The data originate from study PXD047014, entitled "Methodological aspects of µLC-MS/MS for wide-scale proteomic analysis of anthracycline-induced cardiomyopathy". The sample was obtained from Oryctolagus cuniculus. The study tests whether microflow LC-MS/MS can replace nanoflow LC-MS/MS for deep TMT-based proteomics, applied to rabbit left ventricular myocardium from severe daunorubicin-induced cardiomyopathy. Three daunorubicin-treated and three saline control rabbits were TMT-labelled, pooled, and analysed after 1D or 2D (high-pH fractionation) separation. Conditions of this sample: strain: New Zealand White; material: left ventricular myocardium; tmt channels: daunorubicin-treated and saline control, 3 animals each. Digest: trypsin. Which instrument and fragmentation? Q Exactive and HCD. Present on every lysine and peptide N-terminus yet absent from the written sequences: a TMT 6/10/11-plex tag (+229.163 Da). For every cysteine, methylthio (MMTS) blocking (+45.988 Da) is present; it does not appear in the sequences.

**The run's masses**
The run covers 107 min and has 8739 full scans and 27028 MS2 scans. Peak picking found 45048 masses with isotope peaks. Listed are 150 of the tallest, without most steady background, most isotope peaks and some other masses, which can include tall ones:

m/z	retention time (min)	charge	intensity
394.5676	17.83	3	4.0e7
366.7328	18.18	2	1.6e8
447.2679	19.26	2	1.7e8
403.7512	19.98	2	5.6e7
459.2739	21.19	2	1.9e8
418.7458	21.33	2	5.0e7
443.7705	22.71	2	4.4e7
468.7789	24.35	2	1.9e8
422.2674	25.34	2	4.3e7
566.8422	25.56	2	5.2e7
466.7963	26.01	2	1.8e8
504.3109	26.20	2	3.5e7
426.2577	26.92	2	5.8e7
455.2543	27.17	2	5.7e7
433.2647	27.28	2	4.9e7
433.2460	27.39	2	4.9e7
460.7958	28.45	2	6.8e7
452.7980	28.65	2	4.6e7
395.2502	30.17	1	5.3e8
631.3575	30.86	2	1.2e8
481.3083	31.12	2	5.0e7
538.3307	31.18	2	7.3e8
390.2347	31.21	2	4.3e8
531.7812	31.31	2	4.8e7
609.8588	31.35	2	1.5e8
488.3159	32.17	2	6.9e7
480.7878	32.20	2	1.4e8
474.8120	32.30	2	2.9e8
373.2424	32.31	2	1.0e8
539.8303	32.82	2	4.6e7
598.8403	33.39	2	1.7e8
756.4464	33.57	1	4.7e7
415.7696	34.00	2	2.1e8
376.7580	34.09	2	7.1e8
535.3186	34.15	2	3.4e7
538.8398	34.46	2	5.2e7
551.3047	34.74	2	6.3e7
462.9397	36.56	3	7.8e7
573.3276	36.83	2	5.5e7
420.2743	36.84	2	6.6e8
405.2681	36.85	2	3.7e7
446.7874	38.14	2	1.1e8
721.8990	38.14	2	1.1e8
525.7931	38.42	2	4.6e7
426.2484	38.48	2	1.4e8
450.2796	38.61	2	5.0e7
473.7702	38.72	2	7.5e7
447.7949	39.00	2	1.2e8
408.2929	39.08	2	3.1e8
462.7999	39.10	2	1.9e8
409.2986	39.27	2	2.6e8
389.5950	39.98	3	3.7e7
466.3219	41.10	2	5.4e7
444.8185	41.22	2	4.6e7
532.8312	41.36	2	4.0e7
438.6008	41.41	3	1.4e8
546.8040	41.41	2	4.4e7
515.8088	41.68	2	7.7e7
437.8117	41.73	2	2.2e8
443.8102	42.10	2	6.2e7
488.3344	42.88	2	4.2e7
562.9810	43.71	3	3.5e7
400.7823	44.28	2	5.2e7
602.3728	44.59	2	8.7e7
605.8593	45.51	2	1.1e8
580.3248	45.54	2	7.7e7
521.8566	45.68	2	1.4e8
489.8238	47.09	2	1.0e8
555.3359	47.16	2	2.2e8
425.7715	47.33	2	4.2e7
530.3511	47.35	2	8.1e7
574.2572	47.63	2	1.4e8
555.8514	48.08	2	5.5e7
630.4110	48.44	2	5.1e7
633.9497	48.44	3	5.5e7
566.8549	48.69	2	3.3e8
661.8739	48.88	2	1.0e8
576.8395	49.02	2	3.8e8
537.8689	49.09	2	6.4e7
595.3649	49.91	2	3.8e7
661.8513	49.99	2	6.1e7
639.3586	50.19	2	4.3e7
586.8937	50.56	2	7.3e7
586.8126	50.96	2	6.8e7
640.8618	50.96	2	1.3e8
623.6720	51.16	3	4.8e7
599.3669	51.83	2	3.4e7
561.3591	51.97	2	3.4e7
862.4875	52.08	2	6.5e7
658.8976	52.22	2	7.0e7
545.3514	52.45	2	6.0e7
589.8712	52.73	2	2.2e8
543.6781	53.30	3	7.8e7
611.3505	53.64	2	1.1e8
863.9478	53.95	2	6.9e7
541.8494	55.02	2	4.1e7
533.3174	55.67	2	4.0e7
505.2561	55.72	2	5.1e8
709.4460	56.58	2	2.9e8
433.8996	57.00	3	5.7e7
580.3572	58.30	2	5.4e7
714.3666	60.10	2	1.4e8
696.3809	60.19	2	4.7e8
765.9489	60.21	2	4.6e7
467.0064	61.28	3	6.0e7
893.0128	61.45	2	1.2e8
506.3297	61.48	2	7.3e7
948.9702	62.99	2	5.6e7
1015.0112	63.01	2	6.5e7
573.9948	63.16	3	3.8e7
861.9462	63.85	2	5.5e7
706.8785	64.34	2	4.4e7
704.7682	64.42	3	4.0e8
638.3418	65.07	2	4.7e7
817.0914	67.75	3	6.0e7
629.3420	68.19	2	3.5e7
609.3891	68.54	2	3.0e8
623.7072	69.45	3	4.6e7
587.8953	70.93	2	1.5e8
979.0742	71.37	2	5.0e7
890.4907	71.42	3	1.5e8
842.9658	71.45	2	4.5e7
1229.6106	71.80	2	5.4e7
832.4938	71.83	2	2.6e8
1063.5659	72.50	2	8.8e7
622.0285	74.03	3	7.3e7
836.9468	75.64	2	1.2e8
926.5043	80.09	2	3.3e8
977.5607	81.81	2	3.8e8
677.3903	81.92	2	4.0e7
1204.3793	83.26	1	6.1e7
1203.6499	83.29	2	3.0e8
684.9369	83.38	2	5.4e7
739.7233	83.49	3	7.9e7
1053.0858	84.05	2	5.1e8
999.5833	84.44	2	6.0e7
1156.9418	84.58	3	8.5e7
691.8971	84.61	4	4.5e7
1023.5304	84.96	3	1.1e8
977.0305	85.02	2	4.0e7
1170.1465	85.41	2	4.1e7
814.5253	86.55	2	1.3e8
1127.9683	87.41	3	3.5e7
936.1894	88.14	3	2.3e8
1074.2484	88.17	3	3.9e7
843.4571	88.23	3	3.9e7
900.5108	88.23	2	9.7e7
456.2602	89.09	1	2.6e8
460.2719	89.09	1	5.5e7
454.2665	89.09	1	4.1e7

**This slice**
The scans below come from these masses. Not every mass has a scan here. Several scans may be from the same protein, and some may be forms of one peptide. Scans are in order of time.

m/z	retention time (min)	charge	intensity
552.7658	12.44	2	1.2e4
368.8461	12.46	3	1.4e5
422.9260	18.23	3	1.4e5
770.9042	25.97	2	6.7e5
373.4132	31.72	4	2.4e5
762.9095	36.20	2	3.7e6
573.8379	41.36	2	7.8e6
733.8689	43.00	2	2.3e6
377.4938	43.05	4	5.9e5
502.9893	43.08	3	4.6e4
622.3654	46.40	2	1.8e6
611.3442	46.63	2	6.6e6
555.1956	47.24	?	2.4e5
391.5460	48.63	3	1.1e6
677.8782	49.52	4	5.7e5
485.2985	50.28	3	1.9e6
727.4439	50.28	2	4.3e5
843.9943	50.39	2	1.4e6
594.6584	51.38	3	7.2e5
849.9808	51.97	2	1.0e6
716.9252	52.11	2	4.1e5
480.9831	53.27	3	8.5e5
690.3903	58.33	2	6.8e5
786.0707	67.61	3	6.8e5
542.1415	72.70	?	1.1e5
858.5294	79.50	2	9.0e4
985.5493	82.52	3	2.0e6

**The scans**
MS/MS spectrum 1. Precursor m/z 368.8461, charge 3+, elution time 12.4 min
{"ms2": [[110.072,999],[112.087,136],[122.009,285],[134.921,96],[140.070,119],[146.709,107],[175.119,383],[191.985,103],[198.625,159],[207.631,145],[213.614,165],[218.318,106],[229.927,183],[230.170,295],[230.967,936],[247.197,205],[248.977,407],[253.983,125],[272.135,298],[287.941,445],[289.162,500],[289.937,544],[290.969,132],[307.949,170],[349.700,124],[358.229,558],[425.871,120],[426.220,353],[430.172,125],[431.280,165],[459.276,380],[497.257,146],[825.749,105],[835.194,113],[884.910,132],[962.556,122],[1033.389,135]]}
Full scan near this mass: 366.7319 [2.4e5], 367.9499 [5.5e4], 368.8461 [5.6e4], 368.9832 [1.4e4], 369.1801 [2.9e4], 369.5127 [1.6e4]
Peak annotations: {"175.119": "y1", "289.162": "y2", "426.220": "y3", "213.614": "y3²⁺", "497.257": "y4", "358.229": "b1", "459.276": "b2", "272.135": "y2-NH3", "431.280": "a2", "110.072": "immonium H", "112.087": "immonium R-NH3", "230.170": "whole tag"}
Proposed sequence: QTCAHNR [firm, 99%]
From: Nidogen 1 (A0A5F9DHG8)

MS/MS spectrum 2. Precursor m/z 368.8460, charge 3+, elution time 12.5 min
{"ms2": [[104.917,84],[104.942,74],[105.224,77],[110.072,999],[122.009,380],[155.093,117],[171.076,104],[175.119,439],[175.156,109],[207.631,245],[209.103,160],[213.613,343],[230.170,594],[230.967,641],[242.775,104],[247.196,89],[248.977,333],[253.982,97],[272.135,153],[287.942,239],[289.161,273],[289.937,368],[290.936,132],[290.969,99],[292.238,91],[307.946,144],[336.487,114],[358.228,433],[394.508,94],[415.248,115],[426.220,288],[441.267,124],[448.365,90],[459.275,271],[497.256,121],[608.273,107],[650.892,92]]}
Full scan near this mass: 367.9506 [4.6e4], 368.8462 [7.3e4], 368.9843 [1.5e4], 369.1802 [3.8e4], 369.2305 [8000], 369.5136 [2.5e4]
The same precursor as scan 1 and at about the same time. Recurring here: scan 1's b1, b2, y1, y2, y3, y3²⁺ and y4.
Peak annotations: {"175.119": "y1", "289.161": "y2", "426.220": "y3", "213.613": "y3²⁺", "497.256": "y4", "358.228": "b1", "459.275": "b2", "608.273": "b3", "272.135": "y2-NH3", "441.267": "b2-H2O", "209.103": "AH internal", "110.072": "immonium H", "230.170": "whole tag"}
Proposed sequence: QTCAHNR [firm, 99%]
From: Nidogen 1 (A0A5F9DHG8)

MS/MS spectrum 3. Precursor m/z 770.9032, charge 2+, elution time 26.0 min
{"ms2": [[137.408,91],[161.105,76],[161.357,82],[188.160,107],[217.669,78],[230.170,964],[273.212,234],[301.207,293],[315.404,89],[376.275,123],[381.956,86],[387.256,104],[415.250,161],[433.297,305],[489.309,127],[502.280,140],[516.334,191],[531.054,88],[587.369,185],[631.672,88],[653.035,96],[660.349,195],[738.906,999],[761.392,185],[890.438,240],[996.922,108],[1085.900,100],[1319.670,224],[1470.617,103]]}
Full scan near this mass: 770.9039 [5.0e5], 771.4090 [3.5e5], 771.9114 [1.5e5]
Peak annotations: {"376.275": "y1", "433.297": "y2", "301.207": "b1", "415.250": "b2", "502.280": "b3", "660.349": "b5", "761.392": "b6", "890.438": "b7", "516.334": "y3-CH4SO", "587.369": "y4-CH4SO", "273.212": "a1", "387.256": "a2", "738.906": "p-CH4SO²⁺", "230.170": "whole tag"}
Proposed sequence: ANSSATEAM(+15.99)GK [firm, 99%]
From: Desmoplakin (DSP, G1T4V7)

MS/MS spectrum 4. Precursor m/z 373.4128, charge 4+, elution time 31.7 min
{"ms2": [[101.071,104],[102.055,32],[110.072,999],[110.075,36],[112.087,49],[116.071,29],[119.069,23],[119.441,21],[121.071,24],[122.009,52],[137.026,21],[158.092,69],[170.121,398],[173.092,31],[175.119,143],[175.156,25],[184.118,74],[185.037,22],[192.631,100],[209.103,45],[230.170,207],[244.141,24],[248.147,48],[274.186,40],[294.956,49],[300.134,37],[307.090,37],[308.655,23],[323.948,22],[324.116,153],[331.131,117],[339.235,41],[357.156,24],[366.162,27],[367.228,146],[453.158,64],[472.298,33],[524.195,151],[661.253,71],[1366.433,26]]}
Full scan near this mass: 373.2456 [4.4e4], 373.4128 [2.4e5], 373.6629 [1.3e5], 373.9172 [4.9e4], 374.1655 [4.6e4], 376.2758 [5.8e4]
Peak annotations: {"175.119": "y1", "324.116": "y2", "453.158": "y3", "524.195": "y4", "661.253": "y5", "331.131": "y5²⁺", "367.228": "b1", "184.118": "b1²⁺", "248.147": "b2²⁺", "366.162": "b4²⁺", "158.092": "y1-NH3", "307.090": "y2-NH3", "357.156": "b4-H2O²⁺", "339.235": "a1", "209.103": "HA internal", "101.071": "immonium Q", "102.055": "immonium E", "110.072": "immonium H", "112.087": "immonium R-NH3", "230.170": "whole tag"}
Proposed sequence: HQCSVHAECR [firm, 99%]
From: Nidogen 1 (A0A5F9DHG8)

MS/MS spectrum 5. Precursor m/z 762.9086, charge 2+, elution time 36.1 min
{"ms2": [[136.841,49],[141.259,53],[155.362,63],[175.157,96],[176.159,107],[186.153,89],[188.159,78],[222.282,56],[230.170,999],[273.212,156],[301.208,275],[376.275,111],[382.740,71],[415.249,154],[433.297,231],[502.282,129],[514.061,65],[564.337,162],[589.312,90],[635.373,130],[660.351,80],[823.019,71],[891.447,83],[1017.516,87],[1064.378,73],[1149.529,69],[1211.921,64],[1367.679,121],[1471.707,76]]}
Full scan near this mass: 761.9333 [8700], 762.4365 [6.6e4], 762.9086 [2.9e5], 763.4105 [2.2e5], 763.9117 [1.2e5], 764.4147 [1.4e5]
Relative to scan 3, this peptide measures about 15.99 Da lighter. Shared peaks include that scan's b1, b2, b3, b5, y1 and y2.
Peak annotations: {"376.275": "y1", "433.297": "y2", "564.337": "y3", "635.373": "y4", "301.208": "b1", "415.249": "b2", "502.282": "b3", "589.312": "b4", "660.351": "b5", "1149.529": "b10", "273.212": "a1", "230.170": "whole tag"}
Proposed sequence: ANSSATEAMGK [firm, 99%]
From: Desmoplakin (DSP, G1T4V7)

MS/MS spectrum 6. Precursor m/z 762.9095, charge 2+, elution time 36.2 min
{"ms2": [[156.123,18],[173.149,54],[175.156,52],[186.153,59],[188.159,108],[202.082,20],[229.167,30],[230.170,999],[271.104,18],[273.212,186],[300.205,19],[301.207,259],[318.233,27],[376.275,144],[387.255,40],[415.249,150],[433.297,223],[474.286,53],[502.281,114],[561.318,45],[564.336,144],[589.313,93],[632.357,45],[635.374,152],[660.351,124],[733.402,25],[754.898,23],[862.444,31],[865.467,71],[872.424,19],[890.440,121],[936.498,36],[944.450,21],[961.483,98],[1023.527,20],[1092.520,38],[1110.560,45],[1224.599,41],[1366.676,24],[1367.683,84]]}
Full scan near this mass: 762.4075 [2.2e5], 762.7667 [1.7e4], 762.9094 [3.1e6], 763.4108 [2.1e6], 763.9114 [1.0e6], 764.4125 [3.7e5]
Same precursor as scan 5 and at about the same time. Recurring here: that scan's b2, b3, b4, b5, y1, y2, y3 and y4.
Peak annotations: {"376.275": "y1", "433.297": "y2", "564.336": "y3", "635.374": "y4", "865.467": "y6", "936.498": "y7", "1023.527": "y8", "1110.560": "y9", "1224.599": "y10", "301.207": "b1", "415.249": "b2", "502.281": "b3", "589.313": "b4", "660.351": "b5", "890.440": "b7", "961.483": "b8", "1092.520": "b9", "872.424": "b7-H2O", "944.450": "b8-NH3", "273.212": "a1", "387.255": "a2", "474.286": "a3", "561.318": "a4", "632.357": "a5", "862.444": "a7", "202.082": "NS internal", "230.170": "whole tag"}
Proposed sequence: ANSSATEAMGK [firm, 99%]
From: Desmoplakin (DSP, G1T4V7)

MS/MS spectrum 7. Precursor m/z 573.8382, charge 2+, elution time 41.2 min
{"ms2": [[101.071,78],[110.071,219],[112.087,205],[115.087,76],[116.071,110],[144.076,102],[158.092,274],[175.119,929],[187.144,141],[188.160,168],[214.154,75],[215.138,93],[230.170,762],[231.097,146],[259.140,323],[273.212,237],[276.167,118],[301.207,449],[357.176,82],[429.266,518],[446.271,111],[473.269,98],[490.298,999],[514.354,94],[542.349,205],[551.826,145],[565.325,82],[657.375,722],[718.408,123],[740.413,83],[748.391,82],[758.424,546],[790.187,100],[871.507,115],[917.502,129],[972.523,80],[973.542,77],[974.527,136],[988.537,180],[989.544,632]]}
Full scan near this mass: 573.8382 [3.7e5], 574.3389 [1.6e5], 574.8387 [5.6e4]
Peak annotations: {"175.119": "y1", "276.167": "y2", "490.298": "y4", "718.408": "y6", "301.207": "b1", "429.266": "b2", "542.349": "b3", "657.375": "b4", "758.424": "b5", "871.507": "b6", "158.092": "y1-NH3", "259.140": "y2-NH3", "473.269": "y4-NH3", "740.413": "b5-H2O", "273.212": "a1", "514.354": "a3", "565.325": "p-NH3²⁺", "187.144": "TL-CO internal", "215.138": "TL internal", "357.176": "QID internal", "101.071": "immonium Q", "112.087": "immonium R-NH3", "230.170": "whole tag"}
Proposed sequence: AQIDTLTR [firm, 99%]
From: Desmoplakin (DSP, G1T4V7)

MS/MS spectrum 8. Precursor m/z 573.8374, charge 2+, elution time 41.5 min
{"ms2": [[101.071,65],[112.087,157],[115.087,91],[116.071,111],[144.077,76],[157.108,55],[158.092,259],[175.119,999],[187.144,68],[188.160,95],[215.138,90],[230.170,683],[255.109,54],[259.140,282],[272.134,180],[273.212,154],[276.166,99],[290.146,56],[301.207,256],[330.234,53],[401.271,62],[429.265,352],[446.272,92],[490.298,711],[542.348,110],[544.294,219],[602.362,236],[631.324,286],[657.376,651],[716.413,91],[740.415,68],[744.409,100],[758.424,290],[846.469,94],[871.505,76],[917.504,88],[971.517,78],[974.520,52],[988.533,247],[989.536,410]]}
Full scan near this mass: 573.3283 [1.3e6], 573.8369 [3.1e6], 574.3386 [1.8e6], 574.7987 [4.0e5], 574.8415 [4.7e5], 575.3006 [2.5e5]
Same precursor as scan 7 and at about the same time. Shared peaks include that scan's b2, b3, b4, b5, b6, y1, y2 and y4.
Peak annotations: {"175.119": "y1", "276.166": "y2", "490.298": "y4", "846.469": "y7", "301.207": "b1", "429.265": "b2", "542.348": "b3", "657.376": "b4", "758.424": "b5", "871.505": "b6", "157.108": "y1-H2O", "158.092": "y1-NH3", "259.140": "y2-NH3", "740.415": "b5-H2O", "273.212": "a1", "401.271": "a2", "187.144": "TL-CO internal", "215.138": "TL internal", "101.071": "immonium Q", "112.087": "immonium R-NH3", "230.170": "whole tag"}
Proposed sequence: AQIDTLTR [firm, 99%]
From: Desmoplakin (DSP, G1T4V7)

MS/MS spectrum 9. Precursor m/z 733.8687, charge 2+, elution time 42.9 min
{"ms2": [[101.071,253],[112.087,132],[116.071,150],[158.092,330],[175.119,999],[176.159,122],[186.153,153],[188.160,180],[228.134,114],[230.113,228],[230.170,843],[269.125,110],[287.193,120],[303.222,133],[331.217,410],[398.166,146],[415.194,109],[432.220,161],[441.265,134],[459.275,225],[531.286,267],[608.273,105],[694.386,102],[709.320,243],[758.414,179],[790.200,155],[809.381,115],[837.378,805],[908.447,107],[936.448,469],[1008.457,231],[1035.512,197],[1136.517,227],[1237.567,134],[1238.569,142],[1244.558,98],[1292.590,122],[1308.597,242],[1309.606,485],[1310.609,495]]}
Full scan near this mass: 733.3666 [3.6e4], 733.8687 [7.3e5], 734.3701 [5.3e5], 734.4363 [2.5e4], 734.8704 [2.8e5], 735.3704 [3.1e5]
Peak annotations: {"175.119": "y1", "432.220": "y3", "531.286": "y4", "758.414": "y6", "1008.457": "y8", "1136.517": "y9", "331.217": "b1", "459.275": "b2", "608.273": "b3", "709.320": "b4", "837.378": "b5", "936.448": "b6", "1035.512": "b7", "158.092": "y1-NH3", "415.194": "y3-NH3", "441.265": "b2-H2O", "303.222": "a1", "809.381": "a5", "908.447": "a6", "228.134": "QV internal", "230.113": "TQ internal", "101.071": "immonium Q", "112.087": "immonium R-NH3", "230.170": "whole tag"}
Proposed sequence: TQCTQVVQER [firm, 99%]
From: Desmoplakin (DSP, G1T4V7)

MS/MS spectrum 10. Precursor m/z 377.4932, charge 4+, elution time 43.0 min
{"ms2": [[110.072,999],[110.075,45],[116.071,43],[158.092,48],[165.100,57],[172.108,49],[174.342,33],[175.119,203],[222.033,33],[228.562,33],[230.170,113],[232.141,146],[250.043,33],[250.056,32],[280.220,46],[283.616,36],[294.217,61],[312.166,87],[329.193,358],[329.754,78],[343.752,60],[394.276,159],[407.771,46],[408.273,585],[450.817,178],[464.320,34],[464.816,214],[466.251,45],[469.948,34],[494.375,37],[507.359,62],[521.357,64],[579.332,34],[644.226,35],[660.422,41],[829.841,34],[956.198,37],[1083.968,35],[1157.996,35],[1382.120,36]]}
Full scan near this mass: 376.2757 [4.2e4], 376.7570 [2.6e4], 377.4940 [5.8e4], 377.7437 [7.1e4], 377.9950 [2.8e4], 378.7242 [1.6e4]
Peak annotations: {"175.119": "y1", "232.141": "y2", "329.193": "y3", "165.100": "y3²⁺", "466.251": "y4", "579.332": "y5", "294.217": "b1²⁺", "343.752": "b2²⁺", "408.273": "b3²⁺", "464.816": "b4²⁺", "521.357": "b5²⁺", "158.092": "y1-NH3", "312.166": "y3-NH3", "110.072": "immonium H", "230.170": "whole tag"}
Proposed sequence: KVEILHPGR [firm, 99%]
From: Complement component C6 (C6, A0A5F9DR45)

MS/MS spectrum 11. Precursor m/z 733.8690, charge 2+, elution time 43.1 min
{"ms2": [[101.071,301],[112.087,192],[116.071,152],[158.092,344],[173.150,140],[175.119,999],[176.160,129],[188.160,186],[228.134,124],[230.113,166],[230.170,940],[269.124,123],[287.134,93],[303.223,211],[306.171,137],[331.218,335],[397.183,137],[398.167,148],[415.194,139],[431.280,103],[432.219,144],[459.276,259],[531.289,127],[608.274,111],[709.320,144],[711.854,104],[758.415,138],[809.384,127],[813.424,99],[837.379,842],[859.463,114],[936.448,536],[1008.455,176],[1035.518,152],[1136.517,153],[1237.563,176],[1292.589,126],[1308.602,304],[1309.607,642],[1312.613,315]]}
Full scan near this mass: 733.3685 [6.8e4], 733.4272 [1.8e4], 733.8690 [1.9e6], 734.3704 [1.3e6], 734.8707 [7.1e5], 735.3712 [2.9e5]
Same precursor as scan 9 and at about the same time. The peaks in common include that scan's b6, b7, y1, y3, y4, y6, y8 and y9.
Peak annotations: {"175.119": "y1", "432.219": "y3", "531.289": "y4", "758.415": "y6", "859.463": "y7", "1008.455": "y8", "1136.517": "y9", "331.218": "b1", "459.276": "b2", "608.274": "b3", "709.320": "b4", "837.379": "b5", "936.448": "b6", "1035.518": "b7", "158.092": "y1-NH3", "287.134": "y2-NH3", "415.194": "y3-NH3", "303.223": "a1", "431.280": "a2", "809.384": "a5", "228.134": "QV internal", "230.113": "TQ internal", "101.071": "immonium Q", "112.087": "immonium R-NH3", "230.170": "whole tag"}
Proposed sequence: TQCTQVVQER [firm, 99%]
From: Desmoplakin (DSP, G1T4V7)

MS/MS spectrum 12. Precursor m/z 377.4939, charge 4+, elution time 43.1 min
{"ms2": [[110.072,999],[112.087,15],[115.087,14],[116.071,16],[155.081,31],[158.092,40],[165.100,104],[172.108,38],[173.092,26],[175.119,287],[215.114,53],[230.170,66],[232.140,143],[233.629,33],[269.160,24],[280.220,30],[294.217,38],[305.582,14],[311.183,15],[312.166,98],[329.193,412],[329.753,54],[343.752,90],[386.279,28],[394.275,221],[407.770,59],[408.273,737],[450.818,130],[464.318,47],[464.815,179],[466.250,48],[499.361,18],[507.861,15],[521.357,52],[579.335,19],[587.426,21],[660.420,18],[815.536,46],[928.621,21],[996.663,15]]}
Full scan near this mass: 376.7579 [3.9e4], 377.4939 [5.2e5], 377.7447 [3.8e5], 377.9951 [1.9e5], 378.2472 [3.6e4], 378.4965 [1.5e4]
Same precursor as scan 10 and at about the same time. Recurring here: that scan's b4²⁺, b5²⁺, y1, y2, y3, y3²⁺, y4 and y5.
Peak annotations: {"175.119": "y1", "232.140": "y2", "329.193": "y3", "165.100": "y3²⁺", "466.250": "y4", "233.629": "y4²⁺", "579.335": "y5", "587.426": "b1", "294.217": "b1²⁺", "343.752": "b2²⁺", "815.536": "b3", "408.273": "b3²⁺", "928.621": "b4", "464.815": "b4²⁺", "521.357": "b5²⁺", "158.092": "y1-NH3", "215.114": "y2-NH3", "311.183": "y3-H2O", "312.166": "y3-NH3", "155.081": "PG internal", "110.072": "immonium H", "112.087": "immonium R-NH3", "230.170": "whole tag"}
Proposed sequence: KVEILHPGR [firm, 99%]
From: Complement component C6 (C6, A0A5F9DR45)

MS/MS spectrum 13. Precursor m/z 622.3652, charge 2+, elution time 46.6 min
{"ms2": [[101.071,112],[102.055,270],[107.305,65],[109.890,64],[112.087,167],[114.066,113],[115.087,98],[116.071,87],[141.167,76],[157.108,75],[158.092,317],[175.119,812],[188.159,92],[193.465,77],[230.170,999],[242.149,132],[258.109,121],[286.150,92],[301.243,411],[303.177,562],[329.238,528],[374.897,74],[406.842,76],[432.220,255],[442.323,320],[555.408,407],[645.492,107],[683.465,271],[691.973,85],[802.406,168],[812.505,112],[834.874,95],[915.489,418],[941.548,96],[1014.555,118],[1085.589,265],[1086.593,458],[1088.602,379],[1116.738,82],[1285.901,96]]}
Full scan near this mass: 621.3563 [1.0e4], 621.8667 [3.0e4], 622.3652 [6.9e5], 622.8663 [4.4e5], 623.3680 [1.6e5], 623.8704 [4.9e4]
Peak annotations: {"175.119": "y1", "303.177": "y3", "432.220": "y4", "802.406": "y7", "915.489": "y8", "329.238": "b1", "442.323": "b2", "555.408": "b3", "683.465": "b4", "812.505": "b5", "941.548": "b6", "157.108": "y1-H2O", "158.092": "y1-NH3", "286.150": "y3-NH3", "301.243": "a1", "242.149": "LQ internal", "258.109": "QE internal", "101.071": "immonium Q", "102.055": "immonium E", "112.087": "immonium R-NH3", "230.170": "whole tag"}
Proposed sequence: VLLQEEGAR [firm, 99%]
From: Desmoplakin (DSP, G1T4V7)

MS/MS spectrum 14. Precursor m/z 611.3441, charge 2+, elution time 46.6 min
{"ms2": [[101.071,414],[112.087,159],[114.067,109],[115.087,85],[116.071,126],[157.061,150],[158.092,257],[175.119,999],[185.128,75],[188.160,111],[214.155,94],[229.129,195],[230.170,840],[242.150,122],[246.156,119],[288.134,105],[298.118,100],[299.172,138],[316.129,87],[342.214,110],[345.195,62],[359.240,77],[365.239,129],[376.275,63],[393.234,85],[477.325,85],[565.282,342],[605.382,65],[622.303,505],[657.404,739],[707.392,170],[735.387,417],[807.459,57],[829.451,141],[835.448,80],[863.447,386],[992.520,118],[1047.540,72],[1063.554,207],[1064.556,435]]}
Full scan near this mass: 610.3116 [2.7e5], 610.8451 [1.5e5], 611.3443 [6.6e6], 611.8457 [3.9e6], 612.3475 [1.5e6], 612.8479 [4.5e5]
Peak annotations: {"175.119": "y1", "246.156": "y2", "359.240": "y3", "657.404": "y6", "829.451": "y8", "393.234": "b1", "565.282": "b3", "622.303": "b4", "735.387": "b5", "863.447": "b6", "158.092": "y1-NH3", "229.129": "y2-NH3", "342.214": "y3-NH3", "365.239": "a1", "707.392": "a5", "835.448": "a6", "185.128": "LA internal", "214.155": "IQ-CO internal", "242.150": "IQ internal", "299.172": "GIQ internal", "101.071": "immonium Q", "112.087": "immonium R-NH3", "230.170": "whole tag"}
Proposed sequence: YGDGIQLAR [firm, 99%]
From: Desmoplakin (DSP, G1T4V7)

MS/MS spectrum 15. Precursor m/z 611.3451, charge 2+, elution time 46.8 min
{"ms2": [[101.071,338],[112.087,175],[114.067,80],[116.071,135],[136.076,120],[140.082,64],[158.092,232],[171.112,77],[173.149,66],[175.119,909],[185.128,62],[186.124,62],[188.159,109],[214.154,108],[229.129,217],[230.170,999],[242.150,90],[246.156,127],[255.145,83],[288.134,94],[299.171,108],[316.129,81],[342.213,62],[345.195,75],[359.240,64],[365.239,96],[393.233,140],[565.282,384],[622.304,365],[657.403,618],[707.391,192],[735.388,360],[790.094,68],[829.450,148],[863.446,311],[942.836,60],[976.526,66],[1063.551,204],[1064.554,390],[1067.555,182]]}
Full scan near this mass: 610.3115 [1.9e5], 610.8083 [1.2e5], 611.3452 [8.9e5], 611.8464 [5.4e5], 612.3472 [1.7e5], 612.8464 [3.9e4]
Same precursor as scan 14 and at about the same time. Recurring here: scan 14's b4, b5, b6, y1, y2, y3, y6 and y8.
Peak annotations: {"175.119": "y1", "246.156": "y2", "359.240": "y3", "657.403": "y6", "829.450": "y8", "393.233": "b1", "565.282": "b3", "622.304": "b4", "735.388": "b5", "863.446": "b6", "976.526": "b7", "158.092": "y1-NH3", "229.129": "y2-NH3", "342.213": "y3-NH3", "365.239": "a1", "707.391": "a5", "171.112": "GI internal", "185.128": "LA internal", "214.154": "IQ-CO internal", "242.150": "IQ internal", "299.171": "GIQ internal", "101.071": "immonium Q", "112.087": "immonium R-NH3", "136.076": "immonium Y", "230.170": "whole tag"}
Proposed sequence: YGDGIQLAR [firm, 99%]
From: Desmoplakin (DSP, G1T4V7)

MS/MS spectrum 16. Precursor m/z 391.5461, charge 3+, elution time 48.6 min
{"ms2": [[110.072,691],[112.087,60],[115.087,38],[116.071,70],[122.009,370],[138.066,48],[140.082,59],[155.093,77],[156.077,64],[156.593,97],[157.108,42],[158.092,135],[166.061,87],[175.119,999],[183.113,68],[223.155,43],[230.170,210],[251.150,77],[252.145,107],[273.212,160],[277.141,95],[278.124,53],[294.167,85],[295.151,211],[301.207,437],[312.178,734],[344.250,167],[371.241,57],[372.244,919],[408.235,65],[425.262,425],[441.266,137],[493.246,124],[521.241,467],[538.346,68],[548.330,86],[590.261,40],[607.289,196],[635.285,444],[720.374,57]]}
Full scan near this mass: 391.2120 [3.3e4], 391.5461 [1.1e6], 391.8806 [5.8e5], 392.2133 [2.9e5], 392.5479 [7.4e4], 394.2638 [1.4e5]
Peak annotations: {"175.119": "y1", "312.178": "y2", "156.593": "y2²⁺", "425.262": "y3", "538.346": "y4", "301.207": "b1", "372.244": "b2", "521.241": "b3", "635.285": "b4", "157.108": "y1-H2O", "158.092": "y1-NH3", "294.167": "y2-H2O", "295.151": "y2-NH3", "408.235": "y3-NH3", "273.212": "a1", "344.250": "a2", "493.246": "a3", "607.289": "a4", "223.155": "IH-CO internal", "251.150": "IH internal", "110.072": "immonium H", "112.087": "immonium R-NH3", "230.170": "whole tag"}
Proposed sequence: AACNLIHR [firm, 99%]
From: ATP-dependent 6-phosphofructokinase, platelet type (PFKP, P47859)

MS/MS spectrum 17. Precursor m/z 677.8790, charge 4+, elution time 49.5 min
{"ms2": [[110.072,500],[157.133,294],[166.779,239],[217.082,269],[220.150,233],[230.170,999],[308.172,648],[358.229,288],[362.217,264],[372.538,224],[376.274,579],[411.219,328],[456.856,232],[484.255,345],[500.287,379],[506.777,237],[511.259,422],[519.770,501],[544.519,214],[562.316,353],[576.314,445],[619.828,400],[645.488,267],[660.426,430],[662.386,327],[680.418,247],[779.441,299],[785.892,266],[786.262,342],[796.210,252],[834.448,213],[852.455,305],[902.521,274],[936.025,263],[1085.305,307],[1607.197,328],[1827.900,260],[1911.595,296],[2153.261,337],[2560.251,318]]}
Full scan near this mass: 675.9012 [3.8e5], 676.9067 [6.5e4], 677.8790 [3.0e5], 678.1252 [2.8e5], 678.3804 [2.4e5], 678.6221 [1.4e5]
Peak annotations: {"376.274": "y1", "660.426": "y4", "902.521": "y7", "500.287": "y8²⁺", "662.386": "y11²⁺", "779.441": "y13²⁺", "936.025": "y16²⁺", "484.255": "b6²⁺", "519.770": "b7²⁺", "576.314": "b8²⁺", "619.828": "b9²⁺", "411.219": "b5-NH3²⁺", "511.259": "b7-NH3²⁺", "217.082": "SE internal", "110.072": "immonium H", "230.170": "whole tag"}
Proposed sequence: MRPHSEALSFPARPGGQGNIK [firm, 99%]
From: Heat shock protein beta-7 (HSPB7, G1T039)

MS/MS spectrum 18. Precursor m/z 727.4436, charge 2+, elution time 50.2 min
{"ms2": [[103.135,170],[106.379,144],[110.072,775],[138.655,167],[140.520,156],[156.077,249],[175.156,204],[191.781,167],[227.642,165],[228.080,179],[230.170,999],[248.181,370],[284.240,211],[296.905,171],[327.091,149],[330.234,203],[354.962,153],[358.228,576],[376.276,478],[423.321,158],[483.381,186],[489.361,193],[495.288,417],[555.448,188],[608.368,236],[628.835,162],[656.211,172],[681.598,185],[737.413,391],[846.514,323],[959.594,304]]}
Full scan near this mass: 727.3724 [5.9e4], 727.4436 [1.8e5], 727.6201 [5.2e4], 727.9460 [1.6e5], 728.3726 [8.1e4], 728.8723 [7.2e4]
Peak annotations: {"376.276": "y1", "489.361": "y2", "846.514": "y5", "959.594": "y6", "358.228": "b1", "495.288": "b2", "608.368": "b3", "737.413": "b4", "330.234": "a1", "110.072": "immonium H", "230.170": "whole tag"}
Proposed sequence: QHLEVELK [firm, 99%]
From: Desmoplakin (DSP, G1T4V7)

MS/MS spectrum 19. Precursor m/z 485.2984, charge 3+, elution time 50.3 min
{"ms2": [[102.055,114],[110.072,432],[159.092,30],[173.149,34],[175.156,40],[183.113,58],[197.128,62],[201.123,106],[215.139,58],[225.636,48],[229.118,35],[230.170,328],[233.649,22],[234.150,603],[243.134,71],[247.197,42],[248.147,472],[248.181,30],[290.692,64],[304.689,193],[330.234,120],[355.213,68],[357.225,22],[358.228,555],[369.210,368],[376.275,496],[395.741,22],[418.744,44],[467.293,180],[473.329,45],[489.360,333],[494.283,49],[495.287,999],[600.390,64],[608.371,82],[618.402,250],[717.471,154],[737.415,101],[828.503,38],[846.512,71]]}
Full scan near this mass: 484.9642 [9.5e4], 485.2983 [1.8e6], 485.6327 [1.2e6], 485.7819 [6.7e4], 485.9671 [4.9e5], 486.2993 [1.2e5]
Same neutral mass as scan 18, at another charge and at about the same time. The peaks in common include scan 18's b1, b2, b3, b4, y1, y2 and y5.
Peak annotations: {"376.275": "y1", "489.360": "y2", "618.402": "y3", "717.471": "y4", "846.512": "y5", "358.228": "b1", "495.287": "b2", "248.147": "b2²⁺", "608.371": "b3", "304.689": "b3²⁺", "737.415": "b4", "369.210": "b4²⁺", "418.744": "b5²⁺", "600.390": "y3-H2O", "828.503": "y5-H2O", "330.234": "a1", "467.293": "a2", "201.123": "EV-CO internal", "215.139": "LE-CO internal", "229.118": "EV internal", "243.134": "LE internal", "102.055": "immonium E", "110.072": "immonium H", "230.170": "whole tag"}
Proposed sequence: QHLEVELK [firm, 99%]
From: Desmoplakin (DSP, G1T4V7)

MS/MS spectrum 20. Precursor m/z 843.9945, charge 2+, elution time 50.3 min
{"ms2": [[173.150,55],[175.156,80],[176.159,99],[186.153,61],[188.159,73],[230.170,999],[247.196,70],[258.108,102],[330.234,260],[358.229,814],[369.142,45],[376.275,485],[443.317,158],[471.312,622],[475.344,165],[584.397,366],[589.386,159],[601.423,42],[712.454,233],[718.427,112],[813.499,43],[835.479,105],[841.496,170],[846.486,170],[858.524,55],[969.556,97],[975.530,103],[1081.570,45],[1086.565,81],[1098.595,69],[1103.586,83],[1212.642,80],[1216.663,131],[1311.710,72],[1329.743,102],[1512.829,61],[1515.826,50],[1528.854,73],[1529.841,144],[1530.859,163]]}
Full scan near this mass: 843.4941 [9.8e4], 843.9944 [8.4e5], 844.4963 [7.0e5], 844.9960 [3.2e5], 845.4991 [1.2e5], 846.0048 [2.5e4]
Peak annotations: {"376.275": "y1", "475.344": "y2", "589.386": "y3", "718.427": "y4", "846.486": "y5", "975.530": "y6", "1103.586": "y7", "1216.663": "y8", "1329.743": "y9", "358.229": "b1", "471.312": "b2", "584.397": "b3", "712.454": "b4", "841.496": "b5", "969.556": "b6", "1098.595": "b7", "1212.642": "b8", "1311.710": "b9", "1086.565": "y7-NH3", "1081.570": "b7-NH3", "330.234": "a1", "443.317": "a2", "813.499": "a5", "835.479": "p-NH3²⁺", "258.108": "QE internal", "230.170": "whole tag"}
Proposed sequence: QLLQEQENVK [firm, 99%]
From: Desmoplakin (DSP, G1T4V7)

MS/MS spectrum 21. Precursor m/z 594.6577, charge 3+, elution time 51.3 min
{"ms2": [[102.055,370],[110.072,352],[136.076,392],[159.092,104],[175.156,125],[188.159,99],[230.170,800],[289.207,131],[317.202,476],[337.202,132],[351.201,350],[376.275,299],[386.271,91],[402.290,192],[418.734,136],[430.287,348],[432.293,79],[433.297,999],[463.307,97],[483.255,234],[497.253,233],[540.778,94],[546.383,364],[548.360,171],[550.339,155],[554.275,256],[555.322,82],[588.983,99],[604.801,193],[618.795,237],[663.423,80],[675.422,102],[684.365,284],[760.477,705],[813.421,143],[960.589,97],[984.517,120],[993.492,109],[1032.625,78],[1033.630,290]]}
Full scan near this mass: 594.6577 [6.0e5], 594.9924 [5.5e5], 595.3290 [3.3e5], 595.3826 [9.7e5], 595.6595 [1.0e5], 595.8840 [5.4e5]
Peak annotations: {"376.275": "y1", "433.297": "y2", "546.383": "y3", "675.422": "y4", "386.271": "b1", "351.201": "b3²⁺", "993.492": "b5", "497.253": "b5²⁺", "554.275": "b6²⁺", "618.795": "b7²⁺", "555.322": "b2-NH3", "684.365": "b3-NH3", "588.983": "p-NH3³⁺", "102.055": "immonium E", "136.076": "immonium Y", "159.092": "immonium W", "230.170": "whole tag"}
Proposed sequence: RWEYENELGK [firm, 99%]
From: Desmoplakin (DSP, G1T4V7)

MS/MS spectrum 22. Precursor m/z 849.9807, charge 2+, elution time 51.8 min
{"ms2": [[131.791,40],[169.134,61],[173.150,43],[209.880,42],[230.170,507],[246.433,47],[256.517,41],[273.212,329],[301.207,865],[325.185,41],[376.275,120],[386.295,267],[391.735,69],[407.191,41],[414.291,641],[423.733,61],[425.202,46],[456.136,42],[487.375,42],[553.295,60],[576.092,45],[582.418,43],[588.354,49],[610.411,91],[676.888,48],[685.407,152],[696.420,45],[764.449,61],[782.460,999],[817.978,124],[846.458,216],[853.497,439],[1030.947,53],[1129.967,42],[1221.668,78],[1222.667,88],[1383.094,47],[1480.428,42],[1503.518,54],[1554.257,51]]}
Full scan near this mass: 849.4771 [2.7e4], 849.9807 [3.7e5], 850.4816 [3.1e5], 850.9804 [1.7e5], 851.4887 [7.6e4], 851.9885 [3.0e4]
Peak annotations: {"376.275": "y1", "846.458": "y5", "423.733": "y5²⁺", "301.207": "b1", "414.291": "b2", "610.411": "b4", "853.497": "b6", "588.354": "y3-CH4SO", "685.407": "y4-CH4SO", "782.460": "y5-CH4SO", "391.735": "y5-CH4SO²⁺", "1221.668": "y9-CH4SO", "273.212": "a1", "386.295": "a2", "582.418": "a4", "817.978": "p-CH4SO²⁺", "325.185": "PVQ internal", "230.170": "whole tag", "1222.667": "y9-CH4SO iso1"}
Proposed sequence: ALPVQDPPM(+15.99)EK [firm, 98%]
From: Heat shock protein beta-7 (HSPB7, G1T039)

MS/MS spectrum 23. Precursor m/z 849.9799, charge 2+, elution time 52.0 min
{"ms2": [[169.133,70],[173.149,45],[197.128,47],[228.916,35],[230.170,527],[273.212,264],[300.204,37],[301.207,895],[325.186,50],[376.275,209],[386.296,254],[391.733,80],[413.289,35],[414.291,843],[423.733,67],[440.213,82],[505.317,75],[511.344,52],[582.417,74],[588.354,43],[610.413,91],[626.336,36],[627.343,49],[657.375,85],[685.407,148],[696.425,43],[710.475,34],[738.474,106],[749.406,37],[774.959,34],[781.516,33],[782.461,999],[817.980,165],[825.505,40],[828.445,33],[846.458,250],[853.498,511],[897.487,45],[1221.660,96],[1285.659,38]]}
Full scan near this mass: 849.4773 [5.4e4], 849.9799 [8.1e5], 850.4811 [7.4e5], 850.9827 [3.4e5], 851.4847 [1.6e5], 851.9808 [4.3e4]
Same precursor as scan 22 and at about the same time. Recurring here: that scan's b1, b2, b4, b6, y1, y5 and y5²⁺.
Peak annotations: {"376.275": "y1", "505.317": "y2", "749.406": "y4", "846.458": "y5", "423.733": "y5²⁺", "1285.659": "y9", "301.207": "b1", "414.291": "b2", "511.344": "b3", "610.413": "b4", "738.474": "b5", "853.498": "b6", "588.354": "y3-CH4SO", "685.407": "y4-CH4SO", "782.461": "y5-CH4SO", "828.445": "y5-H2O", "391.733": "y5-CH4SO²⁺", "897.487": "y6-CH4SO", "1221.660": "y9-CH4SO", "273.212": "a1", "386.296": "a2", "582.417": "a4", "710.475": "a5", "825.505": "a6", "817.980": "p-CH4SO²⁺", "169.133": "PV-CO internal", "197.128": "PV internal", "325.186": "PVQ internal", "440.213": "PVQD internal", "230.170": "whole tag"}
Proposed sequence: ALPVQDPPM(+15.99)EK [firm, 99%]
From: Heat shock protein beta-7 (HSPB7, G1T039)

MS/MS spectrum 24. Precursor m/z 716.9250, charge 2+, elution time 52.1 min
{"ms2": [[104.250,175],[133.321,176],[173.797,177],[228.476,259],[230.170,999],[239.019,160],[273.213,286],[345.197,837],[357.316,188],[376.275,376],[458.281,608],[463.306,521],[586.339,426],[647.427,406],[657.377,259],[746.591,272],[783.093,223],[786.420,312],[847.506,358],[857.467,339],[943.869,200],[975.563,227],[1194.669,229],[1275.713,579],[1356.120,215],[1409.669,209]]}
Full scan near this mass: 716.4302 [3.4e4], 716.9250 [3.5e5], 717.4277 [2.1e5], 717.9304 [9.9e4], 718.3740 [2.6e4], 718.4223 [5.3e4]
Peak annotations: {"376.275": "y1", "463.306": "y2", "647.427": "y4", "847.506": "y6", "975.563": "y7", "345.197": "b1", "458.281": "b2", "586.339": "b3", "657.377": "b4", "786.420": "b5", "230.170": "whole tag"}
Proposed sequence: DLQAEALSK [firm, 99%]
From: BAG family molecular chaperone regulator 1 (BAG1, G1SW75)

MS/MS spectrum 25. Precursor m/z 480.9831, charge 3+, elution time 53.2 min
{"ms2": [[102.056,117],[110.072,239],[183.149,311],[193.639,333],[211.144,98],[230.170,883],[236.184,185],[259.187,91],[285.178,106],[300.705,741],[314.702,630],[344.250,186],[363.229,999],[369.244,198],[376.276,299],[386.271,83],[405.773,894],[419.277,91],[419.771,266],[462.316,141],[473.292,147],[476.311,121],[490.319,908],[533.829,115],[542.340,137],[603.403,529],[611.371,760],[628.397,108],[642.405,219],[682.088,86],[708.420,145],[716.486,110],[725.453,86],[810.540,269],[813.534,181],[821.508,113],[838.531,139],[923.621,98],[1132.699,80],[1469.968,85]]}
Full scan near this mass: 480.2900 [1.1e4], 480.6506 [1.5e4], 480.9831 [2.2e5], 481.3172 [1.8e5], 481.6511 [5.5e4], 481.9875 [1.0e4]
Peak annotations: {"376.276": "y1", "490.319": "y2", "603.403": "y3", "716.486": "y4", "813.534": "y5", "386.271": "b1", "193.639": "b1²⁺", "628.397": "b3", "314.702": "b3²⁺", "725.453": "b4", "363.229": "b4²⁺", "838.531": "b5", "419.771": "b5²⁺", "476.311": "b6²⁺", "473.292": "y2-NH3", "611.371": "b3-NH3", "708.420": "b4-NH3", "821.508": "b5-NH3", "810.540": "a5", "183.149": "PI-CO internal", "211.144": "PI internal", "102.056": "immonium E", "230.170": "whole tag"}
Proposed sequence: RLEPIINK [firm, 99%]
From: Aldehyde oxidase 1 (AOX1, P80456)

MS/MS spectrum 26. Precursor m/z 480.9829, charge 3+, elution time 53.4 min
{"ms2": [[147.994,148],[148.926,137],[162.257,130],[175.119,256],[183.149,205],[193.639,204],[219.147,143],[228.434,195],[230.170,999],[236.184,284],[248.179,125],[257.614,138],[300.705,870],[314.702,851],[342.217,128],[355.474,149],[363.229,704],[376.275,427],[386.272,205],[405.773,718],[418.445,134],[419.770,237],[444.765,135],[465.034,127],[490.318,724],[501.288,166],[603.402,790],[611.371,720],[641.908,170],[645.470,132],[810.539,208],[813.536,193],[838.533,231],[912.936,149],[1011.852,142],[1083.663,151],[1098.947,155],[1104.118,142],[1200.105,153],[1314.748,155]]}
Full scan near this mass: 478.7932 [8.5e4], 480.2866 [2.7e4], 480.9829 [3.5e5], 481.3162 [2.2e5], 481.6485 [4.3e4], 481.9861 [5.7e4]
The same precursor as scan 25 and at about the same time. Shared peaks include that scan's b3²⁺, b4²⁺, b5, b5²⁺, y1, y2, y3 and y5.
Peak annotations: {"376.275": "y1", "490.318": "y2", "603.402": "y3", "813.536": "y5", "386.272": "b1", "193.639": "b1²⁺", "314.702": "b3²⁺", "363.229": "b4²⁺", "838.533": "b5", "419.770": "b5²⁺", "611.371": "b3-NH3", "810.539": "a5", "230.170": "whole tag"}
Proposed sequence: RLEPIINK [firm, 99%]
From: Aldehyde oxidase 1 (AOX1, P80456)

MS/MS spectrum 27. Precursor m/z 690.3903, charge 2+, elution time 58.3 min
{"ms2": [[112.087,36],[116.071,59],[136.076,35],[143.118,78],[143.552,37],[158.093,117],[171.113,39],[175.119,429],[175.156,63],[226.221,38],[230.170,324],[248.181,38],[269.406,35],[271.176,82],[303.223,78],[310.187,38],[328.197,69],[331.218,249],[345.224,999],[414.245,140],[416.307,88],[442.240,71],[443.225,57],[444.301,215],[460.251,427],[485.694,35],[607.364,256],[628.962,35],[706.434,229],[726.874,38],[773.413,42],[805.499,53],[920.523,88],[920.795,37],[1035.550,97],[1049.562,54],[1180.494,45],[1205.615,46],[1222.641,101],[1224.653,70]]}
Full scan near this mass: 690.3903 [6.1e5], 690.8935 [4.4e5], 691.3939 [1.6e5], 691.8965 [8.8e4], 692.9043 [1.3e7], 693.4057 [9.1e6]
Peak annotations: {"175.119": "y1", "345.224": "y3", "460.251": "y4", "773.413": "y7", "1049.562": "y9", "331.218": "b1", "444.301": "b2", "607.364": "b3", "706.434": "b4", "805.499": "b5", "920.523": "b6", "1035.550": "b7", "158.093": "y1-NH3", "271.176": "y2-NH3", "328.197": "y3-NH3", "442.240": "y4-H2O", "443.225": "y4-NH3", "303.223": "a1", "416.307": "a2", "143.118": "GL-CO internal", "171.113": "GL internal", "112.087": "immonium R-NH3", "136.076": "immonium Y", "230.170": "whole tag"}
Proposed sequence: TIYVVDN(+0.98)GLR [firm, 99%]
From: Protein unc-45 homolog B (UNC45B, G1TGC6)

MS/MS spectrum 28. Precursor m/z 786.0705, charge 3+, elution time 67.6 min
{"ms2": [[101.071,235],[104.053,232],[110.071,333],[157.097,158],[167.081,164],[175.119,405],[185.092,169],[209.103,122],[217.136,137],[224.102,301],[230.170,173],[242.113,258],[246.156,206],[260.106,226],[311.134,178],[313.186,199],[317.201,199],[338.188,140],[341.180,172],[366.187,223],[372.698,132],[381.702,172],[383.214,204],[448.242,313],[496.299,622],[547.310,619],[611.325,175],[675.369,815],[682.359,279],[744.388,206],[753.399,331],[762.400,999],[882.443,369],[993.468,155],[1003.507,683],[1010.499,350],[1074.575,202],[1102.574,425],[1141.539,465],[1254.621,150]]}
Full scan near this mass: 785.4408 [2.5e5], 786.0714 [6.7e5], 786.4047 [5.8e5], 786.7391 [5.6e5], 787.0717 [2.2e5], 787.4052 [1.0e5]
Peak annotations: {"175.119": "y1", "246.156": "y2", "383.214": "y3", "496.299": "y4", "611.325": "y5", "682.359": "y6", "753.399": "y7", "882.443": "y8", "1010.499": "y9", "1141.539": "y10", "1254.621": "y11", "317.201": "b1", "448.242": "b2", "547.310": "b3", "675.369": "b4", "762.400": "b5", "1003.507": "b8", "1102.574": "b9", "366.187": "y3-NH3", "993.468": "y9-NH3", "744.388": "b5-H2O", "1074.575": "a9", "157.097": "GV internal", "167.081": "SP-H2O internal", "185.092": "SP internal", "209.103": "HA internal", "224.102": "PSG-H2O internal", "242.113": "PSG internal", "260.106": "MQ internal", "341.180": "PSGV internal", "101.071": "immonium Q", "104.053": "immonium M", "110.071": "immonium H", "230.170": "whole tag"}
Proposed sequence: SMVQSPSGVIMQEAADIHAR [firm, 99%]
From: Desmoplakin (DSP, G1T4V7)

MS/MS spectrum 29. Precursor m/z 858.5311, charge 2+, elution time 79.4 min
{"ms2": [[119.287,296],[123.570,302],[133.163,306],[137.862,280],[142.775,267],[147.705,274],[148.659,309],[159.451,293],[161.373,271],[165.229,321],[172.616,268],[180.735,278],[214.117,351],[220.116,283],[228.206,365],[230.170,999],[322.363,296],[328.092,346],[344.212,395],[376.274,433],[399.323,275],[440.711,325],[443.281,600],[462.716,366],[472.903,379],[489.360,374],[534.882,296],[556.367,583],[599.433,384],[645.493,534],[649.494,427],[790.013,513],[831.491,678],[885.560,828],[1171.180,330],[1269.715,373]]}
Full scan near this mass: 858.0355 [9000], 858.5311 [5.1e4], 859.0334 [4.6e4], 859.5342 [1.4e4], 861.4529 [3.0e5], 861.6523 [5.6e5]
Peak annotations: {"376.274": "y1", "489.360": "y2", "885.560": "y6", "344.212": "b1", "443.281": "b2", "556.367": "b3", "831.491": "b5", "230.170": "whole tag"}
Proposed sequence: NVLFQPVAELK [firm, 99%]
From: ATP-dependent 6-phosphofructokinase, platelet type (PFKP, P47859)

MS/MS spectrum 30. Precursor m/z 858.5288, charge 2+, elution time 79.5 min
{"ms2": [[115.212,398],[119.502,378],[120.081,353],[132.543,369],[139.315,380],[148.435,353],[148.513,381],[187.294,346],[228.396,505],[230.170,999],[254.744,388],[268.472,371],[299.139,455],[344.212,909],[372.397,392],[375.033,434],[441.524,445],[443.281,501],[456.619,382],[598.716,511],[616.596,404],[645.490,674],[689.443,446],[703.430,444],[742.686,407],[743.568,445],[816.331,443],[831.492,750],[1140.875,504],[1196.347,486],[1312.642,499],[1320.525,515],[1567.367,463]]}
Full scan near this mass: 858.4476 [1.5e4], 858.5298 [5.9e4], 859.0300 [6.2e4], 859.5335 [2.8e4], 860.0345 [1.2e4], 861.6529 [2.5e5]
Same precursor as scan 29 and at about the same time. The peaks in common include scan 29's b1, b2 and b5.
Peak annotations: {"689.443": "y4", "344.212": "b1", "443.281": "b2", "703.430": "b4", "831.492": "b5", "120.081": "immonium F", "230.170": "whole tag"}
Proposed sequence: NVLFQPVAELK [firm, 99%]
From: ATP-dependent 6-phosphofructokinase, platelet type (PFKP, P47859)

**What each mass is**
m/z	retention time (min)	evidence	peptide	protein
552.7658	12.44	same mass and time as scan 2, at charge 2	QTCAHNR	Nidogen 1 (A0A5F9DHG8)
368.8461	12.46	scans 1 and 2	QTCAHNR	Nidogen 1 (A0A5F9DHG8)
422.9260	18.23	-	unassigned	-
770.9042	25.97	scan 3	ANSSATEAM(+15.99)GK	DSP
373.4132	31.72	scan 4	HQCSVHAECR	Nidogen 1 (A0A5F9DHG8)
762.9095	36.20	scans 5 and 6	ANSSATEAMGK	DSP
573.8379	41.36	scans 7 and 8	AQIDTLTR	DSP
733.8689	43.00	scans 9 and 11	TQCTQVVQER	DSP
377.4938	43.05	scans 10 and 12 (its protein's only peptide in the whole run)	KVEILHPGR	Complement component C6 (A0A5F9DR45) (rests on one peptide)
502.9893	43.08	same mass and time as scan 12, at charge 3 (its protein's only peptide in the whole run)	KVEILHPGR	Complement component C6 (A0A5F9DR45) (rests on one peptide)
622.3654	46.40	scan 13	VLLQEEGAR	DSP
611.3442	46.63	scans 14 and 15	YGDGIQLAR	DSP
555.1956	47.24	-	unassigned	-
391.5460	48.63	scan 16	AACNLIHR	PFKP
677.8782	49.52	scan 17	MRPHSEALSFPARPGGQGNIK	HSPB7
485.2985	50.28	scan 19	QHLEVELK	DSP
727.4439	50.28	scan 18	QHLEVELK	DSP
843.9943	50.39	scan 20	QLLQEQENVK	DSP
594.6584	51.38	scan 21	RWEYENELGK	DSP
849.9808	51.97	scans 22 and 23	ALPVQDPPM(+15.99)EK	HSPB7
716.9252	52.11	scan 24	DLQAEALSK	BAG1
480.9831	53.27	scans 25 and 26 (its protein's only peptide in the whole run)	RLEPIINK	AOX1 (rests on one peptide)
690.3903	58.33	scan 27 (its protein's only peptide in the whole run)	TIYVVDN(+0.98)GLR	UNC45B (rests on one peptide)
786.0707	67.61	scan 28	SMVQSPSGVIMQEAADIHAR	DSP
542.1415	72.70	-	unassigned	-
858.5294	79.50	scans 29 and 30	NVLFQPVAELK	PFKP
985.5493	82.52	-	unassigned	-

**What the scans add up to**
- Scans 1, 2 and 4: 2 peptides of Nidogen 1 (A0A5F9DHG8). These scans cover residues 346-362 of its 811 residues.
- Scans 3, 5, 6, 7, 8, 9, 11, 13, 14, 15, 18, 19, 20, 21 and 28: 9 peptides of Desmoplakin (DSP, G1T4V7). These scans cover residues 34-42, 922-941, 1115-1123, 1228-1235, 1280-1289, 1332-1339, 1456-1466, 1606-1615 and 1742-1751 of its 2814 residues.
- Scans 16, 29 and 30: 2 peptides of ATP-dependent 6-phosphofructokinase, platelet type (PFKP, P47859). These scans cover residues 110-117 and 726-736 of its 791 residues.
- Scans 17, 22 and 23: 2 peptides of Heat shock protein beta-7 (HSPB7, G1T039). These scans cover residues 33-43 and 56-76 of its 170 residues.